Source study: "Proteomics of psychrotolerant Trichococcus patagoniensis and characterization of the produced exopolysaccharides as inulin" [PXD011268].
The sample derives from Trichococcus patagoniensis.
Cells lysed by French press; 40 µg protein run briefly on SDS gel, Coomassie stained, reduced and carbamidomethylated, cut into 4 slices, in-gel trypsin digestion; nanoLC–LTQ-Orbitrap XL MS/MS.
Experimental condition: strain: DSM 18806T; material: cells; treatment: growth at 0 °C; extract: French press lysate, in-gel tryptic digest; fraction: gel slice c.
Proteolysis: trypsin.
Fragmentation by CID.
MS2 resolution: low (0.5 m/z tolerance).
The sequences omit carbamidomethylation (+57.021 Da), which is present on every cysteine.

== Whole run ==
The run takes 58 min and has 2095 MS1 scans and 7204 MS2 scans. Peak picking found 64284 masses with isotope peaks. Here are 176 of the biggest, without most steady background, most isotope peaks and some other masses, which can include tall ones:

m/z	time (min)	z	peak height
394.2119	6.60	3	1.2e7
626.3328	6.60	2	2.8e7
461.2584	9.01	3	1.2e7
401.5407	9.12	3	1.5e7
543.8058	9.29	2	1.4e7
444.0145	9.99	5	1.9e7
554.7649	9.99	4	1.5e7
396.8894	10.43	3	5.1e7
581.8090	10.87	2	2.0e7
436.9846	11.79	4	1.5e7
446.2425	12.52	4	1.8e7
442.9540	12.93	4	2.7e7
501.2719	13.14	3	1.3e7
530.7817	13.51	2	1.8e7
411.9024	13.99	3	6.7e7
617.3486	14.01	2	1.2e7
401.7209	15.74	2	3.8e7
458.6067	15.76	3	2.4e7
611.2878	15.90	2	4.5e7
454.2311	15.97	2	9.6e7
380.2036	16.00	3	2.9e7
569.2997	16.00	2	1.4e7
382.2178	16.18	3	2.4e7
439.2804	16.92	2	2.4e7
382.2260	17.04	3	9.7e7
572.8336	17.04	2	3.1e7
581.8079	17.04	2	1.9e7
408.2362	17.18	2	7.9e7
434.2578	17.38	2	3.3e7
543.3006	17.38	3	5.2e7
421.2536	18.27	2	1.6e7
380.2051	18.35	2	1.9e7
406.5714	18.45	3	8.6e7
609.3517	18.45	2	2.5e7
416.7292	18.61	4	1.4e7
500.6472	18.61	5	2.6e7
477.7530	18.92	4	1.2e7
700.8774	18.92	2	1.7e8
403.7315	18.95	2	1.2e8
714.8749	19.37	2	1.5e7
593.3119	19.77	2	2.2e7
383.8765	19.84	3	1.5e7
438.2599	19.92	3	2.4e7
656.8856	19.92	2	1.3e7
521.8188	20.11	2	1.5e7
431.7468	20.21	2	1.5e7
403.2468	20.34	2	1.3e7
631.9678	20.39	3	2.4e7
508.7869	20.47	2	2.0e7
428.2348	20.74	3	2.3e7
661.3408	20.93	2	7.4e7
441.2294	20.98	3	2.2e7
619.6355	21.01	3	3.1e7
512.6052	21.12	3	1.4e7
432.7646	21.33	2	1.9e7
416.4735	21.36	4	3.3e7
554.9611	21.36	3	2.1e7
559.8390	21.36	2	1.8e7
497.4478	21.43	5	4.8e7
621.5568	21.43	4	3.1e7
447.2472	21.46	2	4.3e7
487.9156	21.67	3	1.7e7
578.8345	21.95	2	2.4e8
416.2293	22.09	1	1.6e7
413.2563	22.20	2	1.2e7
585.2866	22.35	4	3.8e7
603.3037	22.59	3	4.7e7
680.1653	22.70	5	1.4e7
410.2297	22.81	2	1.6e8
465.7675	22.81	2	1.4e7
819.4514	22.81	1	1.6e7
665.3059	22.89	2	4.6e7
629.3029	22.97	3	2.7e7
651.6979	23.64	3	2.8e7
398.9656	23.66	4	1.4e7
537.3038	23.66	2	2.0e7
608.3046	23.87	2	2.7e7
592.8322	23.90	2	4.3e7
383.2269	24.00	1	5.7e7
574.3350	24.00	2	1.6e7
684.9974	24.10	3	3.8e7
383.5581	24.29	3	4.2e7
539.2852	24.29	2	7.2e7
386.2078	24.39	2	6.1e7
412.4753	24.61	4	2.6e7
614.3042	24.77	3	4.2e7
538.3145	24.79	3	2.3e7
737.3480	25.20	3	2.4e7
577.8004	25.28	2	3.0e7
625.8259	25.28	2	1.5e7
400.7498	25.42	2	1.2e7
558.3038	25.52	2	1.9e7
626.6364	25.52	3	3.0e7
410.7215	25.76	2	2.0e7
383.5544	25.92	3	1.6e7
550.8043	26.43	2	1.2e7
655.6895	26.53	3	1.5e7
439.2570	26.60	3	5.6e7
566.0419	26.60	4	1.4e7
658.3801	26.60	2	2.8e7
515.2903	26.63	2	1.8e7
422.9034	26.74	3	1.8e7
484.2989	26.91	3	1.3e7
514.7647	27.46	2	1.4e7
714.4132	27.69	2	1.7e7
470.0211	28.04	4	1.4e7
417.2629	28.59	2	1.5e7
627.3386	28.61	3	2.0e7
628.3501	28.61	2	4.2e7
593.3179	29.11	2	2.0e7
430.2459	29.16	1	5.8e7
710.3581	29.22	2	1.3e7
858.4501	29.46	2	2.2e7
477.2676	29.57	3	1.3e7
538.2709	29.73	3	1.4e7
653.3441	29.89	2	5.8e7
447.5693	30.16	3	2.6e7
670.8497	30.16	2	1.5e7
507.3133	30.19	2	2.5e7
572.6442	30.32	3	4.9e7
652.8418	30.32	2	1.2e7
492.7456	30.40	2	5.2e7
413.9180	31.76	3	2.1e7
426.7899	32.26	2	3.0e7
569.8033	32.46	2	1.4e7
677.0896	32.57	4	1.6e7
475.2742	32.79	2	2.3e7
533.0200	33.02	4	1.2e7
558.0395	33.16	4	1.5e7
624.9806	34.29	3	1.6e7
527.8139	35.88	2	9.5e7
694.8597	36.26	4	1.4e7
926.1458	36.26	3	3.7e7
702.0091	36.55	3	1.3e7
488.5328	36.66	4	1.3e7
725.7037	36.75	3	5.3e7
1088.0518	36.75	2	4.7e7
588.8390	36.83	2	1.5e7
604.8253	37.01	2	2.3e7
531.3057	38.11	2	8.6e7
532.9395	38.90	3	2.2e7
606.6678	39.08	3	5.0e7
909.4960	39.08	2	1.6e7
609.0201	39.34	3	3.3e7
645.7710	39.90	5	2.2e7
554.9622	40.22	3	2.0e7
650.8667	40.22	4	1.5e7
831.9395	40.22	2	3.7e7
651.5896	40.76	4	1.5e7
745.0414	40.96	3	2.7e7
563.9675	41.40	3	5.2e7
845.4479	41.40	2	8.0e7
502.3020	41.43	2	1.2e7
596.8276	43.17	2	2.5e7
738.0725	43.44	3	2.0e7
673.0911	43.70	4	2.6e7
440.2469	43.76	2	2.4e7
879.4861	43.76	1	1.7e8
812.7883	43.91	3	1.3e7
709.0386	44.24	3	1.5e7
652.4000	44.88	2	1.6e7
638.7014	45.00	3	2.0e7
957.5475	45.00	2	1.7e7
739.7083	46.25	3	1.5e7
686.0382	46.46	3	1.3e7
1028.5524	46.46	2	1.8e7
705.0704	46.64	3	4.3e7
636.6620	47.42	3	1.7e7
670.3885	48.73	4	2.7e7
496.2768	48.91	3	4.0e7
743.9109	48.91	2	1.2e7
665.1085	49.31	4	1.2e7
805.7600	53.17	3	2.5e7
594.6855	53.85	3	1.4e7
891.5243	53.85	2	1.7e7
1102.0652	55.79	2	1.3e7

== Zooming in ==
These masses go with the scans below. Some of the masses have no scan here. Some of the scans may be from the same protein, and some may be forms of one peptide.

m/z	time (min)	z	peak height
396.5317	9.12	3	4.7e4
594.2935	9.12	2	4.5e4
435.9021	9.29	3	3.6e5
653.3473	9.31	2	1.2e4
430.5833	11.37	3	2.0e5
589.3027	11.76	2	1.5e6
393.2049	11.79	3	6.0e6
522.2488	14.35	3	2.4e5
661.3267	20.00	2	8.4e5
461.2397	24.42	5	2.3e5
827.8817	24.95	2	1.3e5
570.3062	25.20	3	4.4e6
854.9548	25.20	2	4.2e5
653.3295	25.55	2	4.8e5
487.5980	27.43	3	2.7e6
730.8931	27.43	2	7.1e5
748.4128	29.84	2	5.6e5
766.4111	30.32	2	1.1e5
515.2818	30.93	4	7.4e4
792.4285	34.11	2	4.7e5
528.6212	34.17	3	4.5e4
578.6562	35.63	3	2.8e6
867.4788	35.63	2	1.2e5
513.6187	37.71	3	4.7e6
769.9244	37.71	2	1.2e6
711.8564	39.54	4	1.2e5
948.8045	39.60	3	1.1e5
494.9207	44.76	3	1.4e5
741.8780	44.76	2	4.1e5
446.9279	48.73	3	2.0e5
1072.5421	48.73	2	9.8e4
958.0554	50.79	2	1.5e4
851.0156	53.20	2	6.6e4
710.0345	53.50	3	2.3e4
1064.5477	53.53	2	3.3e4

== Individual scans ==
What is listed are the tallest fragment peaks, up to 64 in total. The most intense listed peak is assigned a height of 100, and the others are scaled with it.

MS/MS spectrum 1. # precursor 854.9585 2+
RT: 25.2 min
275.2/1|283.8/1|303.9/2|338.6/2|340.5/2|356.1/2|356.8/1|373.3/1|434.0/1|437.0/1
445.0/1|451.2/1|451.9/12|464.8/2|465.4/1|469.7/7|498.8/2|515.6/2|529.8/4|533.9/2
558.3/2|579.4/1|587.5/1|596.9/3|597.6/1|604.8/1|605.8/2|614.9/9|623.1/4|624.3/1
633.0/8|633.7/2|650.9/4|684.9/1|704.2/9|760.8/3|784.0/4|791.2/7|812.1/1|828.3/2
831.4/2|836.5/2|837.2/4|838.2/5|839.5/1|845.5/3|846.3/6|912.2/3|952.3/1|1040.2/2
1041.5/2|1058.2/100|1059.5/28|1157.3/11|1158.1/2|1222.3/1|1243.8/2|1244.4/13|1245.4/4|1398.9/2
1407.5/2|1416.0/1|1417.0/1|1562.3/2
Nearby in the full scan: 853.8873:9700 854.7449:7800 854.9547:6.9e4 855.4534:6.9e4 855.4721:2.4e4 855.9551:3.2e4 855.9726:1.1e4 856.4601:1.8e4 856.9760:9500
Hits:
1. STLYSVPDCQAIVKK: firm, 99%
Fragment ions: y9 (1058.2) | y11 (1244.4) | y10 (1157.3) | y12^2+ (704.2) | b6-18 (633.0) | a6 (623.1) | y11 isotope (1245.4) | y9^2+ (529.8) | b6 (650.9) | y13^2+ (760.8) | prec-18^2+ (845.5) | b4 (464.8) | b5-18 (533.9) | y12 (1407.5) | y3-18 (356.1)

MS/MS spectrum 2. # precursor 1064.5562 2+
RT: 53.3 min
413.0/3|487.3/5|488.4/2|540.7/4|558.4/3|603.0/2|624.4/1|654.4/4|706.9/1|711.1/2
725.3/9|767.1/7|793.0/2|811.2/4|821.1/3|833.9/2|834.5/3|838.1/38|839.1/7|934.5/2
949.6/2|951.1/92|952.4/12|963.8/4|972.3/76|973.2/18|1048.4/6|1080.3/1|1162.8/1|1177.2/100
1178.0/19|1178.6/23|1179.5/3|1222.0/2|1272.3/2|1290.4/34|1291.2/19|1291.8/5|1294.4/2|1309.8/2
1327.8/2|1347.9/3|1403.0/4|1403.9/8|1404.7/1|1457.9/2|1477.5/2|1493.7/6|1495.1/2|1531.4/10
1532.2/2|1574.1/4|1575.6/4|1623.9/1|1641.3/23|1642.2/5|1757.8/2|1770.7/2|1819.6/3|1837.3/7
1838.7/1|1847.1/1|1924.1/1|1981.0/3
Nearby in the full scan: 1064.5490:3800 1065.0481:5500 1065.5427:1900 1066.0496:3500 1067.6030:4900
Hits:
1. ALPWEQILPMDAEFPVSGK: firm, 99%
Fragment ions: y11 (1177.2) | b8 (951.1) | y17^2+ (972.3) | b7 (838.1) | y12 (1290.4) | y11 isotope (1178.0) | y14 (1531.4) | b6 (725.3) | b7 isotope (839.1) | b9 (1048.4) | y5 (487.3) | y10^2+ (540.7) | b16-18 (1819.6) | b7-17 (821.1) | b11 (1294.4) | y5 isotope (488.4) | y12-18 (1272.3)

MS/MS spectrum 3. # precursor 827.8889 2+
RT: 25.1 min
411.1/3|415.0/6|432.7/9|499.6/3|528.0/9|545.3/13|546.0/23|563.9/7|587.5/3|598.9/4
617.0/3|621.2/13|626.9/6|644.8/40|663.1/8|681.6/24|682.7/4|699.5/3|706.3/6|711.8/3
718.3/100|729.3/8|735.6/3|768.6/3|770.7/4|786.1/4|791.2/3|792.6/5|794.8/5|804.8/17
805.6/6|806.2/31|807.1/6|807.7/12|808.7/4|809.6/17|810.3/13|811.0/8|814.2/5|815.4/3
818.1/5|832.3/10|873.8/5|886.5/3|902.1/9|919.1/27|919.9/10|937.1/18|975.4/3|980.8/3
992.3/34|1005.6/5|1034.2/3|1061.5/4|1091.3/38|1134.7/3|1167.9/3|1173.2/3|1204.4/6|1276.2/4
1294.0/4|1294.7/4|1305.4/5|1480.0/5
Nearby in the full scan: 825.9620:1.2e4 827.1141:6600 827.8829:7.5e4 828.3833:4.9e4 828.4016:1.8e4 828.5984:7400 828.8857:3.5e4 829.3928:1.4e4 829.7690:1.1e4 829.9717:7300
Hits:
1. EYGTIVCNPPYGER: firm, 99%
Fragment ions: y6 (718.3) | y9 (1091.3) | y8 (992.3) | y12^2+ (681.6) | b5-18 or y9^2+ (546.0) | y5 (621.2) | y7 (832.3) | b6 (663.1) | y10 (1204.4) | y7-18 (814.2) | b9 (1034.2)

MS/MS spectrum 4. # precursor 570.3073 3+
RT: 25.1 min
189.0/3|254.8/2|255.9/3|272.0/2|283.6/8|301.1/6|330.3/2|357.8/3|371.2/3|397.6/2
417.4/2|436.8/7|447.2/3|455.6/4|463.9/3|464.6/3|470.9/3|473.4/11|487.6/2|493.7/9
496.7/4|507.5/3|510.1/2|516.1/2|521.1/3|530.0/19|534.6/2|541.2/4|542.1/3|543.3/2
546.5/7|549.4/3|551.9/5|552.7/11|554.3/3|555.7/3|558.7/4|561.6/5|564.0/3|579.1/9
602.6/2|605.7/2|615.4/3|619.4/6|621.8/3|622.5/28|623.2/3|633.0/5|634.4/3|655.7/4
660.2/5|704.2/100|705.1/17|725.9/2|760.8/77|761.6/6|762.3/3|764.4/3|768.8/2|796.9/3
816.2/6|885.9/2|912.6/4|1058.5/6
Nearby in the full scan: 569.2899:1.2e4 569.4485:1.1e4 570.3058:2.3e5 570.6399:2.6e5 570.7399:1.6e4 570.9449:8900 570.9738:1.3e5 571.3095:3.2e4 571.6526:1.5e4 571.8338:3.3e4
Same neutral mass as scan 1, in a different charge state and at about the same time. The peaks in common include scan 1's y9^2+, y12^2+ and y13^2+.
Hits:
1. STLYSVPDCQAIVKK: firm, 99%
Fragment ions: y12^2+ (704.2) | y13^2+ (760.8) | y9^2+ (530.0) | y4 (487.6)

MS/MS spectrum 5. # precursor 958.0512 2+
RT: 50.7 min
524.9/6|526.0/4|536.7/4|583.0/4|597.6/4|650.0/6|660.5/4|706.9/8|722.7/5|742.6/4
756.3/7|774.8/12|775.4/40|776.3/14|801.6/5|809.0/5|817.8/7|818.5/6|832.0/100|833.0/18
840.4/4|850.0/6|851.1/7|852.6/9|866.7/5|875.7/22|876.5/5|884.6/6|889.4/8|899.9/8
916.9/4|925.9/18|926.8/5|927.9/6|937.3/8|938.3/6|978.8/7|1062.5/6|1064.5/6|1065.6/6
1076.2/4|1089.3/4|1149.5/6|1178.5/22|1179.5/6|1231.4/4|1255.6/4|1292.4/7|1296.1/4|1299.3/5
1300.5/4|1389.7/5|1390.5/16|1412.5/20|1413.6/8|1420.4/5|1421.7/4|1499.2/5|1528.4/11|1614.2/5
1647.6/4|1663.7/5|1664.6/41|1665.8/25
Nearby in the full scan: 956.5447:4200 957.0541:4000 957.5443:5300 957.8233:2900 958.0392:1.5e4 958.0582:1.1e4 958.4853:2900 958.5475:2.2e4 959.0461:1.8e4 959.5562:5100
Hits:
1. HLPLLSLYQINKEISF: firm, 99%
Fragment ions: b14^2+ (832.0) | y14 (1664.6) | b13^2+ or y13-18^2+ (775.4) | b10 (1178.5) | b15^2+ (875.7) | b8 (937.3) | y15^2+ (889.4) | b11 (1292.4) | b7-18 (756.3) | b10 isotope (1179.5) | y14-17 (1647.6)

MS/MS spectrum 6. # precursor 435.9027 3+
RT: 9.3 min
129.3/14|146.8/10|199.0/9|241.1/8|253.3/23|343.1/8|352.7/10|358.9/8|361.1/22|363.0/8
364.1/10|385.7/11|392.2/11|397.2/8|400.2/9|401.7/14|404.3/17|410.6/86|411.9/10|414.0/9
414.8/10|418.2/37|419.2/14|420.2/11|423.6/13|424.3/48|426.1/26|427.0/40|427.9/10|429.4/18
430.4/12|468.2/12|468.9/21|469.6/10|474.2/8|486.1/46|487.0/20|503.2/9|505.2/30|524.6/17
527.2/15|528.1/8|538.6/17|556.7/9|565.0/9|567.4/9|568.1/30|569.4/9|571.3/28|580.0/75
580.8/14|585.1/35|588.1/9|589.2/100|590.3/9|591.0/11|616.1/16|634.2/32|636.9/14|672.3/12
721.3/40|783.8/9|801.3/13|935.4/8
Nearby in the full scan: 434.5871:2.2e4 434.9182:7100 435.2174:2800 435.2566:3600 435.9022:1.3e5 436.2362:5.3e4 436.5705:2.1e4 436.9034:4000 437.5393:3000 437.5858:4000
Hits:
1. KELDVSETKEK: firm, 99%
Fragment ions: y10^2+ (589.2) | y7^2+ (410.6) | b10^2+ (580.0) | b4 (486.1) | y6 (721.3) | b5 (585.1) | y5 (634.2) | y4 (505.2) | b10-18^2+ (571.3) | y4^2+ (253.3) | y6^2+ (361.1) | b4 isotope (487.0) | y9^2+ (524.6) | y7-18^2+ or b7^2+ (401.7) | b7 (801.3) | y8^2+ or b4-18 (468.2) | b6 (672.3) | b7-18^2+ (392.2) | a3 (343.1) | y8 (935.4)

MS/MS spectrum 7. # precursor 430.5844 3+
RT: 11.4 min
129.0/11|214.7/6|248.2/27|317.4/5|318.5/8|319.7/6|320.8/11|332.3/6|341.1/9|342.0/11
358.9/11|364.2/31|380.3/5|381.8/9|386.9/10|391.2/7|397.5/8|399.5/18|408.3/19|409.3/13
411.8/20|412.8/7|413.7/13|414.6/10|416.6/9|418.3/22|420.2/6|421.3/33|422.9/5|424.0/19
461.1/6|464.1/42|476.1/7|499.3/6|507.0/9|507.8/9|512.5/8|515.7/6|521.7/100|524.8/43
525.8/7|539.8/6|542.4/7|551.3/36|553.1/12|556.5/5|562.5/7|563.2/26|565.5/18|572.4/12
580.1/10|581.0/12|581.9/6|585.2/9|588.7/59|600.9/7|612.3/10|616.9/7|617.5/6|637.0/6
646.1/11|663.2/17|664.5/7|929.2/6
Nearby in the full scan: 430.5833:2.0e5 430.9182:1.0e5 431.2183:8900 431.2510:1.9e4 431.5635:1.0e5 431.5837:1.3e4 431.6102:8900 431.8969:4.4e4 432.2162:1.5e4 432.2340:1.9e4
Hits:
1. IKKELDVSETK: firm, 99%
Fragment ions: b9^2+ (521.7) | y10^2+ (588.7) | y9^2+ (524.8) | y4 (464.1) | b6^2+ (364.2) | y2 (248.2) | y5 (563.2) | b7^2+ (413.7) | b10^2+ (572.4) | y1-18 (129.0) | b5 (612.3) | b4 (499.3)

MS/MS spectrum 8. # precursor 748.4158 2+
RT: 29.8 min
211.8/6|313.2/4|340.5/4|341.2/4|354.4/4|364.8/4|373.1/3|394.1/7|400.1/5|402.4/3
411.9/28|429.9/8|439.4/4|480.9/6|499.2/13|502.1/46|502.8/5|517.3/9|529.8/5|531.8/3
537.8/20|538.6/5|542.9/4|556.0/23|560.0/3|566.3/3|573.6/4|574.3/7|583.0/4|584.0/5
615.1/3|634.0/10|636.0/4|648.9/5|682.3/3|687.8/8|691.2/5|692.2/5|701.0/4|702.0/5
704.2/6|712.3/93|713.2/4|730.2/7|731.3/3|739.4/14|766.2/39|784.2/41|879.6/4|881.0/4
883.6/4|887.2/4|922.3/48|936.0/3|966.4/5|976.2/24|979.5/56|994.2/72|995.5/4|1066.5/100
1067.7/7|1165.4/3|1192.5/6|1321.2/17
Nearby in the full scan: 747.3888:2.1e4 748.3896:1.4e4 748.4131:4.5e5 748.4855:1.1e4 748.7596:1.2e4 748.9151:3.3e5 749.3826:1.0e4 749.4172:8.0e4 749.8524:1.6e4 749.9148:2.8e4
Hits:
1. TGATVSGPIPLPTER: firm, 99%
Fragment ions: y10 (1066.5) | y6 (712.3) | b11 (994.2) | y9 (979.5) | y8 (922.3) | y4 (502.1) | b9 (784.2) | b9-18 (766.2) | b5-18 (411.9) | b11-18 (976.2) | b7-18 (556.0) | prec-18^2+ (739.4) | b6-18 (499.2) | y12^2+ (634.0) | b6 (517.3) | b5 (429.9) | b7 (574.3) | y10 isotope (1067.7) | b13 (1192.5) | b3-18 (211.8) | a11 (966.4) | y6 isotope (713.2) | b4-18 (313.2) | y5 (615.1)

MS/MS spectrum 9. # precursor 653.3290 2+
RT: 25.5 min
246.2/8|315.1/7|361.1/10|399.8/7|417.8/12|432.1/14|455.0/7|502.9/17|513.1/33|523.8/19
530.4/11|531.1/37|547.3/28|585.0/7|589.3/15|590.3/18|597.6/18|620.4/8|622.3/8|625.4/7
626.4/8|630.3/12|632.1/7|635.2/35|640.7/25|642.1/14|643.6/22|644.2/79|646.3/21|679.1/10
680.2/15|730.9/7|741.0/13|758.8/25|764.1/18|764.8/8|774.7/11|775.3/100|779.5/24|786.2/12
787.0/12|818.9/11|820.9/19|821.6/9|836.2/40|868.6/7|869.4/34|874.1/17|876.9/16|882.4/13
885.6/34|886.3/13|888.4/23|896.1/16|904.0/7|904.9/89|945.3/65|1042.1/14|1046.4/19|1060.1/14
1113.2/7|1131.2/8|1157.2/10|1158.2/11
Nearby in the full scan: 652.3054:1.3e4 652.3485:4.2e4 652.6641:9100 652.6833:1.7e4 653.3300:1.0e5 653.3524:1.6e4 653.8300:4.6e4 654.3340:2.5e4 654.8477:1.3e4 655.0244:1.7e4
Hits:
1. AGMTGIEVDSVAR: firm, 99%
Fragment ions: y7 (775.3) | prec-18^2+ (644.2) | y9 (945.3) | b6 (531.1) | b6-18 (513.1) | y5 (547.3) | y8 (888.4) | y6 (646.3) | y10 (1046.4) | y10^2+ (523.8) | y11^2+ (589.3) | y4 (432.1) | b7-18 (642.1) | b4 (361.1) | y2 (246.2) | b5-18 (399.8) | a7 (632.1)

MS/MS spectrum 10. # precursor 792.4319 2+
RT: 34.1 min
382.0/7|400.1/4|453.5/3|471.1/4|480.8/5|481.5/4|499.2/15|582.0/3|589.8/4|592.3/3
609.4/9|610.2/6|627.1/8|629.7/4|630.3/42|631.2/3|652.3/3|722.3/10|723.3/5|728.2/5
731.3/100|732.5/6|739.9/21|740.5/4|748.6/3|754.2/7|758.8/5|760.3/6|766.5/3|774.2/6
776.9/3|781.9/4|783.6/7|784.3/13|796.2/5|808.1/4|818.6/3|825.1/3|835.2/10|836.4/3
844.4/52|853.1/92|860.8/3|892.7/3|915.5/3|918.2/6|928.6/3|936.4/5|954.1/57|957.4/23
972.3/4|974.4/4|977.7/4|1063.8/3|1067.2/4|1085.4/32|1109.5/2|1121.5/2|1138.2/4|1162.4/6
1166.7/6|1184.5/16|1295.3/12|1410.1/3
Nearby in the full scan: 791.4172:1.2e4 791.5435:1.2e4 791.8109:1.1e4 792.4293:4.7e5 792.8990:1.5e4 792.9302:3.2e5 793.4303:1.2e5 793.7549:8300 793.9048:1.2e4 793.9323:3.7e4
Hits:
1. TGAGLVQIITPDENR: firm, 99%
Fragment ions: y6 (731.3) | y7 (844.4) | y5 (630.3) | y9 (1085.4) | y8 (957.4) | y10 (1184.5) | b6 (499.2) | prec-17^2+ (784.3) | b13 (1295.3) | b8-18 (722.3) | b9-18 (835.2) | b7-18 (609.4) | b7 (627.1) | b5-18 (382.0) | b10-18 (936.4) | a6 (471.1) | y5 isotope (631.2)

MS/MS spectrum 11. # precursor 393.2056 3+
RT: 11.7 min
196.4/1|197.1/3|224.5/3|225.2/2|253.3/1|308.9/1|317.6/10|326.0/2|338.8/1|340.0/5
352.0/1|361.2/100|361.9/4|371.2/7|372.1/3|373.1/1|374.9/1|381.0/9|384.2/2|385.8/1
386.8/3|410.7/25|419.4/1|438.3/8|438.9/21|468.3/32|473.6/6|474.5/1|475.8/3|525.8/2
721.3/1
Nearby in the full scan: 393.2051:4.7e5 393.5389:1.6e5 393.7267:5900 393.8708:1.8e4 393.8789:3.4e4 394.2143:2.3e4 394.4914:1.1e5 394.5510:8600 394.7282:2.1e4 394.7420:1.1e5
Hits:
1. ELDVSETKEK: firm, 99%
Fragment ions: y6^2+ (361.2) | y8^2+ (468.3) | y7^2+ (410.7) | y5^2+ (317.6) | b2-18 (225.2)

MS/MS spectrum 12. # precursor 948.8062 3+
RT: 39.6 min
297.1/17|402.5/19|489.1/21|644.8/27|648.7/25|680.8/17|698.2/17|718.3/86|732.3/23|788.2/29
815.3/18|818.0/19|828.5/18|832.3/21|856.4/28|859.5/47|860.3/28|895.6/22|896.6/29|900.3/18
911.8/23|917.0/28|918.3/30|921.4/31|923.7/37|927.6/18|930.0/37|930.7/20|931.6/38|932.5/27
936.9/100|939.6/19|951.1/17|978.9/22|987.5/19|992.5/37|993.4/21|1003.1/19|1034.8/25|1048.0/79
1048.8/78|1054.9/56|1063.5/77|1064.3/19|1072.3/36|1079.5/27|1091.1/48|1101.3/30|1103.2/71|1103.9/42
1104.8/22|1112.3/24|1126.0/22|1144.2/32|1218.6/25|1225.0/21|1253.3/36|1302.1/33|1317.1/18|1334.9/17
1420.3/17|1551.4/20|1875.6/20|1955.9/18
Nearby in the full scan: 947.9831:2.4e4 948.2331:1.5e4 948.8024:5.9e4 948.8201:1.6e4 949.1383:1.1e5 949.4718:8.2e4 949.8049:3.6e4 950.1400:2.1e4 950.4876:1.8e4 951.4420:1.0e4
Against scan 3, the neutral mass is about 1189.63 Da heavier. The peaks in common include scan 3's y6, y7, y8 and y9.
Hits:
1. QLALADFTTTKEYGTIVCNPPYGER: good, 90%
Fragment ions: y6 (718.3) | b19-18^2+ (1054.9) | y9 (1091.1) | y8 (992.5) | y23^2+ (1302.1) | b17-18^2+ or b17-17^2+ (918.3) | b8 (860.3) | b20^2+ (1112.3) | y8 isotope (993.4) | y7 (832.3) | y7-17 (815.3)

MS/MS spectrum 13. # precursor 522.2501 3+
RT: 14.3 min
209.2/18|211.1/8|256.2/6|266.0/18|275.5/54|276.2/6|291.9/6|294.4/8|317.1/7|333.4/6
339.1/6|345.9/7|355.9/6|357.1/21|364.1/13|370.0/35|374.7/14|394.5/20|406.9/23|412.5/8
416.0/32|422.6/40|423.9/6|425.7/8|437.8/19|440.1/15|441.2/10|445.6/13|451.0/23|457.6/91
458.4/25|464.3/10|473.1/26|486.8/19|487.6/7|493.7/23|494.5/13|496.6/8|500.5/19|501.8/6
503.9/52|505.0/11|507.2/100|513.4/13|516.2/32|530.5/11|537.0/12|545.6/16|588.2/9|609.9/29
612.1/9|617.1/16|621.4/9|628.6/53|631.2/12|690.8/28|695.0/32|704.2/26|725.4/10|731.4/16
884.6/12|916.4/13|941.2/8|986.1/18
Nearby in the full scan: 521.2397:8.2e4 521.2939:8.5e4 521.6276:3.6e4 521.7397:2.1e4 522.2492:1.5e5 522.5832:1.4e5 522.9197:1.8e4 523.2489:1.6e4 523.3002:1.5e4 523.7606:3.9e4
Hits: no peptide assigned

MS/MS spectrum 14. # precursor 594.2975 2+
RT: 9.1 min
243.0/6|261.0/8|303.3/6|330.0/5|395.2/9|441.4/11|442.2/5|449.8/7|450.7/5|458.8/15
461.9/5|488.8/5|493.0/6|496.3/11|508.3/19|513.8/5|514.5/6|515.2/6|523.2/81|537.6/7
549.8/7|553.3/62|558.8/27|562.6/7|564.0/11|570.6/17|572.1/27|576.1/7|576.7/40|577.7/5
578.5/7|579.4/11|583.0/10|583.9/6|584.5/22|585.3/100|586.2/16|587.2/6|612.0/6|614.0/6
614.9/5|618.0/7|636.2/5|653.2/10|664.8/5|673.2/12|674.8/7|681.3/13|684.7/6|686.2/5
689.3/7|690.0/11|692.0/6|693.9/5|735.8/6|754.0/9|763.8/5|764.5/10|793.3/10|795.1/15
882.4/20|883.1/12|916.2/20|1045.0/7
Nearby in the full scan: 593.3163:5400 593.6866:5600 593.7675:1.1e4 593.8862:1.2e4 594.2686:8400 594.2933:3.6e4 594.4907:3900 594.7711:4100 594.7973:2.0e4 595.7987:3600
Hits:
1. AAYSNKGTYGR: firm, 99%
Fragment ions: prec-18^2+ (585.3) | y9^2+ (523.2) | y5 (553.3) | y10^2+ (558.8) | y8 (882.4) | y6 (681.3) | y4 (496.3) | b8 (793.3) | y3 (395.2)

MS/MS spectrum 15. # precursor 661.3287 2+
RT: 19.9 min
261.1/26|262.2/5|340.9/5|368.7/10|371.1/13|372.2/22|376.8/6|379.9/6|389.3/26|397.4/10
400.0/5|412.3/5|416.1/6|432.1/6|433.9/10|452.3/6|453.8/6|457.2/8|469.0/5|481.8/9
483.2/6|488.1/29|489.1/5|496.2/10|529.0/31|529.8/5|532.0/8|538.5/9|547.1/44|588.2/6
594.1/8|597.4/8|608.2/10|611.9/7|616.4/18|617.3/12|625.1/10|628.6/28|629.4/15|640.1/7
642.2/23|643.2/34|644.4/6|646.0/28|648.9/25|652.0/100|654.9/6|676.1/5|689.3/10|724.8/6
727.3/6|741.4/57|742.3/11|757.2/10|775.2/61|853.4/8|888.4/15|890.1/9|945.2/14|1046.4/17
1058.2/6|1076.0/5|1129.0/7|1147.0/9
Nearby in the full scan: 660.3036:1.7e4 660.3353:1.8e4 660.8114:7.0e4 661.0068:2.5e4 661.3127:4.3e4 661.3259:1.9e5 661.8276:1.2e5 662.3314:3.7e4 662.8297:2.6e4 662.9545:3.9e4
Against scan 9, the neutral mass is about 16.00 Da heavier. The peaks in common include scan 9's y4, y6, y7, y8, y9 and y10. Moved by the same mass, divided by the ion's charge: scan 9's y11^2+ to 597.4.
Hits:
1. AGM[Oxidation]TGIEVDSVAR: firm, 99%
Fragment ions: prec-18^2+ (652.0) | y7 (775.2) | y5 or b6 (547.1) | b6-18 or y5-18 (529.0) | y6 (646.0) | y10 (1046.4) | y8 (888.4) | y9 (945.2) | b5 (433.9) | b8-18 or y7-18 (757.2) | y11^2+ (597.4) | b5-18 (416.1) | y4 (432.1) | b7 (676.1)

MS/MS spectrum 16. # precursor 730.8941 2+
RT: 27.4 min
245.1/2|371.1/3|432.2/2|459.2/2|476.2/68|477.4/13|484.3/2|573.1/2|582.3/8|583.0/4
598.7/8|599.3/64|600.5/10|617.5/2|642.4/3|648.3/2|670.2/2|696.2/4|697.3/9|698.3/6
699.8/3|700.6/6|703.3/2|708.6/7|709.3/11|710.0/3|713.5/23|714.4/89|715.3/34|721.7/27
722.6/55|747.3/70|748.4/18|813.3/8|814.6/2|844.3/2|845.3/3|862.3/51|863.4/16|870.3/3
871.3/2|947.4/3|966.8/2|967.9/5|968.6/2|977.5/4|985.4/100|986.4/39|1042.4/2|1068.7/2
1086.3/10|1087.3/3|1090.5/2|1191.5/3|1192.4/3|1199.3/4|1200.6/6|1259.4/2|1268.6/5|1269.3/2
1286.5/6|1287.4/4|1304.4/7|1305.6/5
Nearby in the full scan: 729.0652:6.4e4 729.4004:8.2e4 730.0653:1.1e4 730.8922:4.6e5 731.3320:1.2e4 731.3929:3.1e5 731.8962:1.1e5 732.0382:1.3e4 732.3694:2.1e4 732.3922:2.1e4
Hits:
1. RLTIDDVGDTISR: firm, 99%
Fragment ions: b9 (985.4) | b6 (714.4) | y7 (747.3) | y4 (476.2) | b5 (599.3) | y8 (862.3) | b9 isotope (986.4) | b6 isotope (715.3) | prec-18^2+ (721.7) | y7 isotope (748.4) | y8 isotope (863.4) | y4 isotope (477.4) | b10 (1086.3) | b5 isotope (600.5) | b6-17 (697.3) | b7 (813.3) | b5-17 (582.3) | b12-18 (1268.6) | y9 (977.5) | b6-18 (696.2) | y8-17 (845.3) | b10 isotope (1087.3) | b8 (870.3) | y11 (1191.5) | b3 (371.1) | y8-18 (844.3) | b8 isotope (871.3) | b4 (484.3) | y6 (648.3)

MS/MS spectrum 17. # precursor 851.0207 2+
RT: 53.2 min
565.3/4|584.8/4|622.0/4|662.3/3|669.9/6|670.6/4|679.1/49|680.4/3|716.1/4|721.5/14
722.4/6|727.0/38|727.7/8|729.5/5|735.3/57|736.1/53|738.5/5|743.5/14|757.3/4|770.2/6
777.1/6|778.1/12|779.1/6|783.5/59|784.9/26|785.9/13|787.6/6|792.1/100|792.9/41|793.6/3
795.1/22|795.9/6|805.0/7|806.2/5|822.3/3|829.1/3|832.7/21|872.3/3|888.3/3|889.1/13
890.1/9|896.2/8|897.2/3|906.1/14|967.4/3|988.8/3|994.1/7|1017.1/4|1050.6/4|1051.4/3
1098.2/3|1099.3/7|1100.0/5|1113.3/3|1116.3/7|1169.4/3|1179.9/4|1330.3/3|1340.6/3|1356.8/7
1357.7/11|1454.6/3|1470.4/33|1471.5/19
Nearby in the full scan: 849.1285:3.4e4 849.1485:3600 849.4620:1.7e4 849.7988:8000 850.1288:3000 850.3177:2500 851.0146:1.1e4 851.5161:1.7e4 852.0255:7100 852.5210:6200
Hits:
1. TLLENYATPIKIILV: firm, 98%
Fragment ions: b14^2+ (792.1) | b12^2+ (679.1) | b13 (1470.4) | y7 (795.1) | b13 isotope (1471.5) | b8 (906.1) | y13^2+ (743.5) | b8-17 (889.1) | y7-17 (778.1) | b12 (1357.7) | b8-17 isotope (890.1) | y8 (896.2) | b10-17 (1099.3) | b10 (1116.3) | b7 (805.0) | y7-17 isotope (779.1) | b6-18 (716.1) | y8 isotope (897.2) | b10-18 (1098.2) | y9 (967.4) | y10-17 (1113.3)

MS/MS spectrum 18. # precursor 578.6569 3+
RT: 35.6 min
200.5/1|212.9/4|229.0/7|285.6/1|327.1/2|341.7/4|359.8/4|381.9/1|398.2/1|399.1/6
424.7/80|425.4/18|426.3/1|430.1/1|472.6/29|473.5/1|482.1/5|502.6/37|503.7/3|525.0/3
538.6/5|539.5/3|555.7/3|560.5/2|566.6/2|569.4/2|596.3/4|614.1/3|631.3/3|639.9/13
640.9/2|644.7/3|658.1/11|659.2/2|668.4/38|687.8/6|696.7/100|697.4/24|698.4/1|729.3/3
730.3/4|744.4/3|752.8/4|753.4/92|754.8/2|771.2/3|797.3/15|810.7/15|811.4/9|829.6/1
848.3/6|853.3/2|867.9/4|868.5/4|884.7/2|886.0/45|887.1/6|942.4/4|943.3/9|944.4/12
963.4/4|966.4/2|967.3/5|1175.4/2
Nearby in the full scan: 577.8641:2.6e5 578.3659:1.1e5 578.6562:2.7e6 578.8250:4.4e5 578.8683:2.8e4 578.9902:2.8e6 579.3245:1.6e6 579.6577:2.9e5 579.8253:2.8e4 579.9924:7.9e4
Hits:
1. LDIGGSDIDPHVIAIAK: firm, 99%
Fragment ions: y14^2+ (696.7) | y15^2+ (753.4) | y8^2+ (424.7) | b9 (886.0) | y13^2+ (668.4) | y15^3+ (502.6) | y16^2+ (810.7) | y12^2+ (639.9) | b7 (658.1) | b2 (229.0) | b4 (399.1) | b9 isotope (887.1) | y8 (848.3) | y9^2+ (482.1) | y10^2+ (538.6) | y9 (963.4) | b8 (771.2) | y6 (614.1) | b7 isotope (659.2)

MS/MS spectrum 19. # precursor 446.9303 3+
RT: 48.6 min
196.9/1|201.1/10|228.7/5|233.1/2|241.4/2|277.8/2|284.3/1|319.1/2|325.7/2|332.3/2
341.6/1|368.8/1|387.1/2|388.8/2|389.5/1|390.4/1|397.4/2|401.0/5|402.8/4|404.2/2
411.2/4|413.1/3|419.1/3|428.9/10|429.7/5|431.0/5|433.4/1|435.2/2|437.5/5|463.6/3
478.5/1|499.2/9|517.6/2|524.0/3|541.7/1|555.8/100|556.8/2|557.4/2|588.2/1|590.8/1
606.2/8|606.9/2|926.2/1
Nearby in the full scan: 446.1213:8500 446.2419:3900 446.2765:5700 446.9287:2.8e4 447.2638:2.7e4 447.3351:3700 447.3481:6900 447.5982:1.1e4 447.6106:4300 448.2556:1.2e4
Hits:
1. DILAFYDILKK: firm, 98%
Fragment ions: y9^2+ (555.8) | a2 (201.1) | y8^2+ (499.2) | b9-18^2+ (524.0) | b4 (413.1) | y7^2+ (463.6)

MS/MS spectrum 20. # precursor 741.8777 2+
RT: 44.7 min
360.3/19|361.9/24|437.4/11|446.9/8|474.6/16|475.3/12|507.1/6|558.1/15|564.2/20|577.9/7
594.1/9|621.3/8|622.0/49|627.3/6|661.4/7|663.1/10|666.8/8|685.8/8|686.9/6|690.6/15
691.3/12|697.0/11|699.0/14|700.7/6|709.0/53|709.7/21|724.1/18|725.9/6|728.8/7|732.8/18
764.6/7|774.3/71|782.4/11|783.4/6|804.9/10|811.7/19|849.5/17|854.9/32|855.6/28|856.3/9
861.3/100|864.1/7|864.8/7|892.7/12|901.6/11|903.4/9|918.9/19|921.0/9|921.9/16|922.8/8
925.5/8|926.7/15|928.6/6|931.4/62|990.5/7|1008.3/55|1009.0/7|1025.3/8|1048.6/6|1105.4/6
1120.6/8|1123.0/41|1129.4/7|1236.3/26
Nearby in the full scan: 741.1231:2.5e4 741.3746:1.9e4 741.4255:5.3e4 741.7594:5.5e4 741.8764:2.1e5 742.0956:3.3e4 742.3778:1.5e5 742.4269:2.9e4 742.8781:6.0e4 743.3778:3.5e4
Hits:
1. M[Oxidation]VDLFSPIGFGQR: firm, 99%
Fragment ions: y8 (861.3) | y7 (774.3) | y9 (1008.3) | b6 (709.0) | b5 (622.0) | y11 (1236.3) | b3 (361.9) | y5 (564.2) | y3 (360.3) | prec-18^2+ (732.8) | b4 (475.3) | b6-18 (691.3) | a5 (594.1) | y9-18 (990.5) | b10-18 (1105.4) | y4 (507.1)

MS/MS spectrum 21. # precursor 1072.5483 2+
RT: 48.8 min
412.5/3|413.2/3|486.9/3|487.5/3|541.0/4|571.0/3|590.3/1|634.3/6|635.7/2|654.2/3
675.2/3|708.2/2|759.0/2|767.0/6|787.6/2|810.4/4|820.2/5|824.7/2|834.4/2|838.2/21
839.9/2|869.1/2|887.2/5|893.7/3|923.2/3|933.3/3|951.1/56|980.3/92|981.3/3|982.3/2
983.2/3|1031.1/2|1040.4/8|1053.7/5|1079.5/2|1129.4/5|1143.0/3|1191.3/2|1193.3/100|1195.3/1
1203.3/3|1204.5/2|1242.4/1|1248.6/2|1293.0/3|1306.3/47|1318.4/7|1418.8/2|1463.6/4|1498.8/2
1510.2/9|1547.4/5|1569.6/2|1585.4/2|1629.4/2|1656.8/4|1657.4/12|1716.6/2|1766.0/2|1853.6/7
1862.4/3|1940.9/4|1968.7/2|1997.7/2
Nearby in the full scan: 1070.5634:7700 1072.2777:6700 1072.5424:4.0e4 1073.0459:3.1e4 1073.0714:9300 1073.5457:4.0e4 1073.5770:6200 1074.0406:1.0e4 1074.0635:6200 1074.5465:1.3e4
Against scan 2, the neutral mass is about 15.98 Da heavier. The peaks in common include that scan's b7, b8 and y5. Moved by the same mass, divided by the ion's charge: scan 2's y11 to 1193.3, y12 to 1306.3, y14 to 1547.4, y17^2+ to 980.3.
Hits:
1. ALPWEQILPM[Oxidation]DAEFPVSGK: firm, 99%
Fragment ions: y11 (1193.3) | y17^2+ (980.3) | b8 (951.1) | y12 (1306.3) | b7 (838.2) | b14 (1657.4) | b16 (1853.6) | y6 (634.3) | y14 (1547.4) | b7-18 (820.2) | b17 (1940.9) | y5 (486.9) | b8-18 (933.3) | b6-17 (708.2) | a14 (1629.4) | b18 (1997.7) | b10 (1195.3)

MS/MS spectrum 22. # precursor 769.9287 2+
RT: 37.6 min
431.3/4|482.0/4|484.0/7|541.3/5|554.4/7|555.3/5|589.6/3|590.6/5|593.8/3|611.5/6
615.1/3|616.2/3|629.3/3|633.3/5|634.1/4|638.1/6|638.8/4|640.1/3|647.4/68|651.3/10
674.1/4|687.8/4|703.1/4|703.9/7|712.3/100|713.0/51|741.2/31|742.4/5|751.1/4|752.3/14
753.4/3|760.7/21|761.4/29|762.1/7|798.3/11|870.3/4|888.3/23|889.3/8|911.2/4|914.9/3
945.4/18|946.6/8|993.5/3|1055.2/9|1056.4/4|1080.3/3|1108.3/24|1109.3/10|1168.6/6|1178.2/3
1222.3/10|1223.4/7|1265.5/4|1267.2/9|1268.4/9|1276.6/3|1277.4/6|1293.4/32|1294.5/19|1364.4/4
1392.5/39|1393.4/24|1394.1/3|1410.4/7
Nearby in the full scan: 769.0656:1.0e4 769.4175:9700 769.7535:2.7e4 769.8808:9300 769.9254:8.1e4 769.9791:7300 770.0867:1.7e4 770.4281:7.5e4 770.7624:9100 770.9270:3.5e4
Hits:
1. DRVLGSIFGYNAVK: firm, 99%
Fragment ions: y13^2+ (712.3) | b12^2+ (647.4) | b13 (1392.5) | b12 (1293.4) | b7 (741.2) | b10 (1108.3) | b13 isotope (1393.4) | b8 (888.3) | prec-18^2+ (760.7) | b12 isotope (1294.5) | b9 (945.4) | y7 (798.3) | b10 isotope (1109.3) | b11 (1222.3) | y6 (651.3) | y10 (1055.2) | b8 isotope (889.3) | b11 isotope (1223.4) | b4 (484.0) | y8 (911.2) | b8-18 (870.3) | a12 (1265.5) | a10 (1080.3)

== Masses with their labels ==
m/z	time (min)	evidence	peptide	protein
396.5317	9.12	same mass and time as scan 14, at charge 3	AAYSNKGTYGR	nnrE
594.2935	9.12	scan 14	AAYSNKGTYGR	nnrE
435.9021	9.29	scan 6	KELDVSETKEK	Putative N6-adenine-specific DNA methylase (A0A2T5IKE1)
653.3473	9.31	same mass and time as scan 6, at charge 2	KELDVSETKEK	Putative N6-adenine-specific DNA methylase (A0A2T5IKE1)
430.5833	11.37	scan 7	IKKELDVSETK	Putative N6-adenine-specific DNA methylase (A0A2T5IKE1)
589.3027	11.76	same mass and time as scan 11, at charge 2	ELDVSETKEK	Putative N6-adenine-specific DNA methylase (A0A2T5IKE1)
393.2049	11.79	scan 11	ELDVSETKEK	Putative N6-adenine-specific DNA methylase (A0A2T5IKE1)
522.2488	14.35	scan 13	unassigned	-
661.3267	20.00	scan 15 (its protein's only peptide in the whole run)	AGM[Oxidation]TGIEVDSVAR	Xaa-Pro aminopeptidase (A0A2T5IKI3) (rests on one peptide)
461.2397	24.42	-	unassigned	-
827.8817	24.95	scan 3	EYGTIVCNPPYGER	Putative N6-adenine-specific DNA methylase (A0A2T5IKE1)
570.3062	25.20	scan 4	STLYSVPDCQAIVKK	Putative N6-adenine-specific DNA methylase (A0A2T5IKE1)
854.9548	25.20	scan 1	STLYSVPDCQAIVKK	Putative N6-adenine-specific DNA methylase (A0A2T5IKE1)
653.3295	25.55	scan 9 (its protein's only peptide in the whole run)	AGMTGIEVDSVAR	Xaa-Pro aminopeptidase (A0A2T5IKI3) (rests on one peptide)
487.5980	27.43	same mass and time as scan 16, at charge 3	RLTIDDVGDTISR	pfkA
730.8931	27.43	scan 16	RLTIDDVGDTISR	pfkA
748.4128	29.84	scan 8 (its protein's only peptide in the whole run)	TGATVSGPIPLPTER	rpsJ (rests on one peptide)
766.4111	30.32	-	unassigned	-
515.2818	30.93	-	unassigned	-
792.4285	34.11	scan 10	TGAGLVQIITPDENR	nnrE
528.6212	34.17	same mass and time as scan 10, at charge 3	TGAGLVQIITPDENR	nnrE
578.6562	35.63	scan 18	LDIGGSDIDPHVIAIAK	Putative N6-adenine-specific DNA methylase (A0A2T5IKE1)
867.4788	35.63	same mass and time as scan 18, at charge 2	LDIGGSDIDPHVIAIAK	Putative N6-adenine-specific DNA methylase (A0A2T5IKE1)
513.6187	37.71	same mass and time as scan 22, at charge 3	DRVLGSIFGYNAVK	pfkA
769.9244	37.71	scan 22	DRVLGSIFGYNAVK	pfkA
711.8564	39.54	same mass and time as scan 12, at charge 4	QLALADFTTTKEYGTIVCNPPYGER	Putative N6-adenine-specific DNA methylase (A0A2T5IKE1)
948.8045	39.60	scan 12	QLALADFTTTKEYGTIVCNPPYGER	Putative N6-adenine-specific DNA methylase (A0A2T5IKE1)
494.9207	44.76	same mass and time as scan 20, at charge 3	M[Oxidation]VDLFSPIGFGQR	rho
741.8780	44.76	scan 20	M[Oxidation]VDLFSPIGFGQR	rho
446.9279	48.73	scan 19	DILAFYDILKK	rlmN
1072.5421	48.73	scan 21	ALPWEQILPM[Oxidation]DAEFPVSGK	Putative N6-adenine-specific DNA methylase (A0A2T5IKE1)
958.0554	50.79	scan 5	HLPLLSLYQINKEISF	pfkA
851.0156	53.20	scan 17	TLLENYATPIKIILV	Uncharacterized protein (A0A2T5IQE3)
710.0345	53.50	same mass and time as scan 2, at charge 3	ALPWEQILPMDAEFPVSGK	Putative N6-adenine-specific DNA methylase (A0A2T5IKE1)
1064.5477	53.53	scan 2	ALPWEQILPMDAEFPVSGK	Putative N6-adenine-specific DNA methylase (A0A2T5IKE1)

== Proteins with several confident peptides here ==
- Scans 1, 2, 3, 4, 6, 7, 11, 12, 18 and 21: 8 peptides of Putative N6-adenine-specific DNA methylase (C8U37_10954, A0A2T5IKE1). These scans cover residues 79-97, 101-115, 253-269, 285-309 and 378-390 of its 390 residues.
- Scans 5, 16 and 22: 3 peptides of ATP-dependent 6-phosphofructokinase (pfkA, A0A2T5ILH8). These scans cover residues 51-63, 260-273 and 305-320 of its 320 residues.
- Scans 10 and 14: 2 peptides of Bifunctional NAD(P)H-hydrate repair enzyme (nnrE, A0A2T5IPM2). These scans cover residues 234-244 and 268-282 of its 515 residues.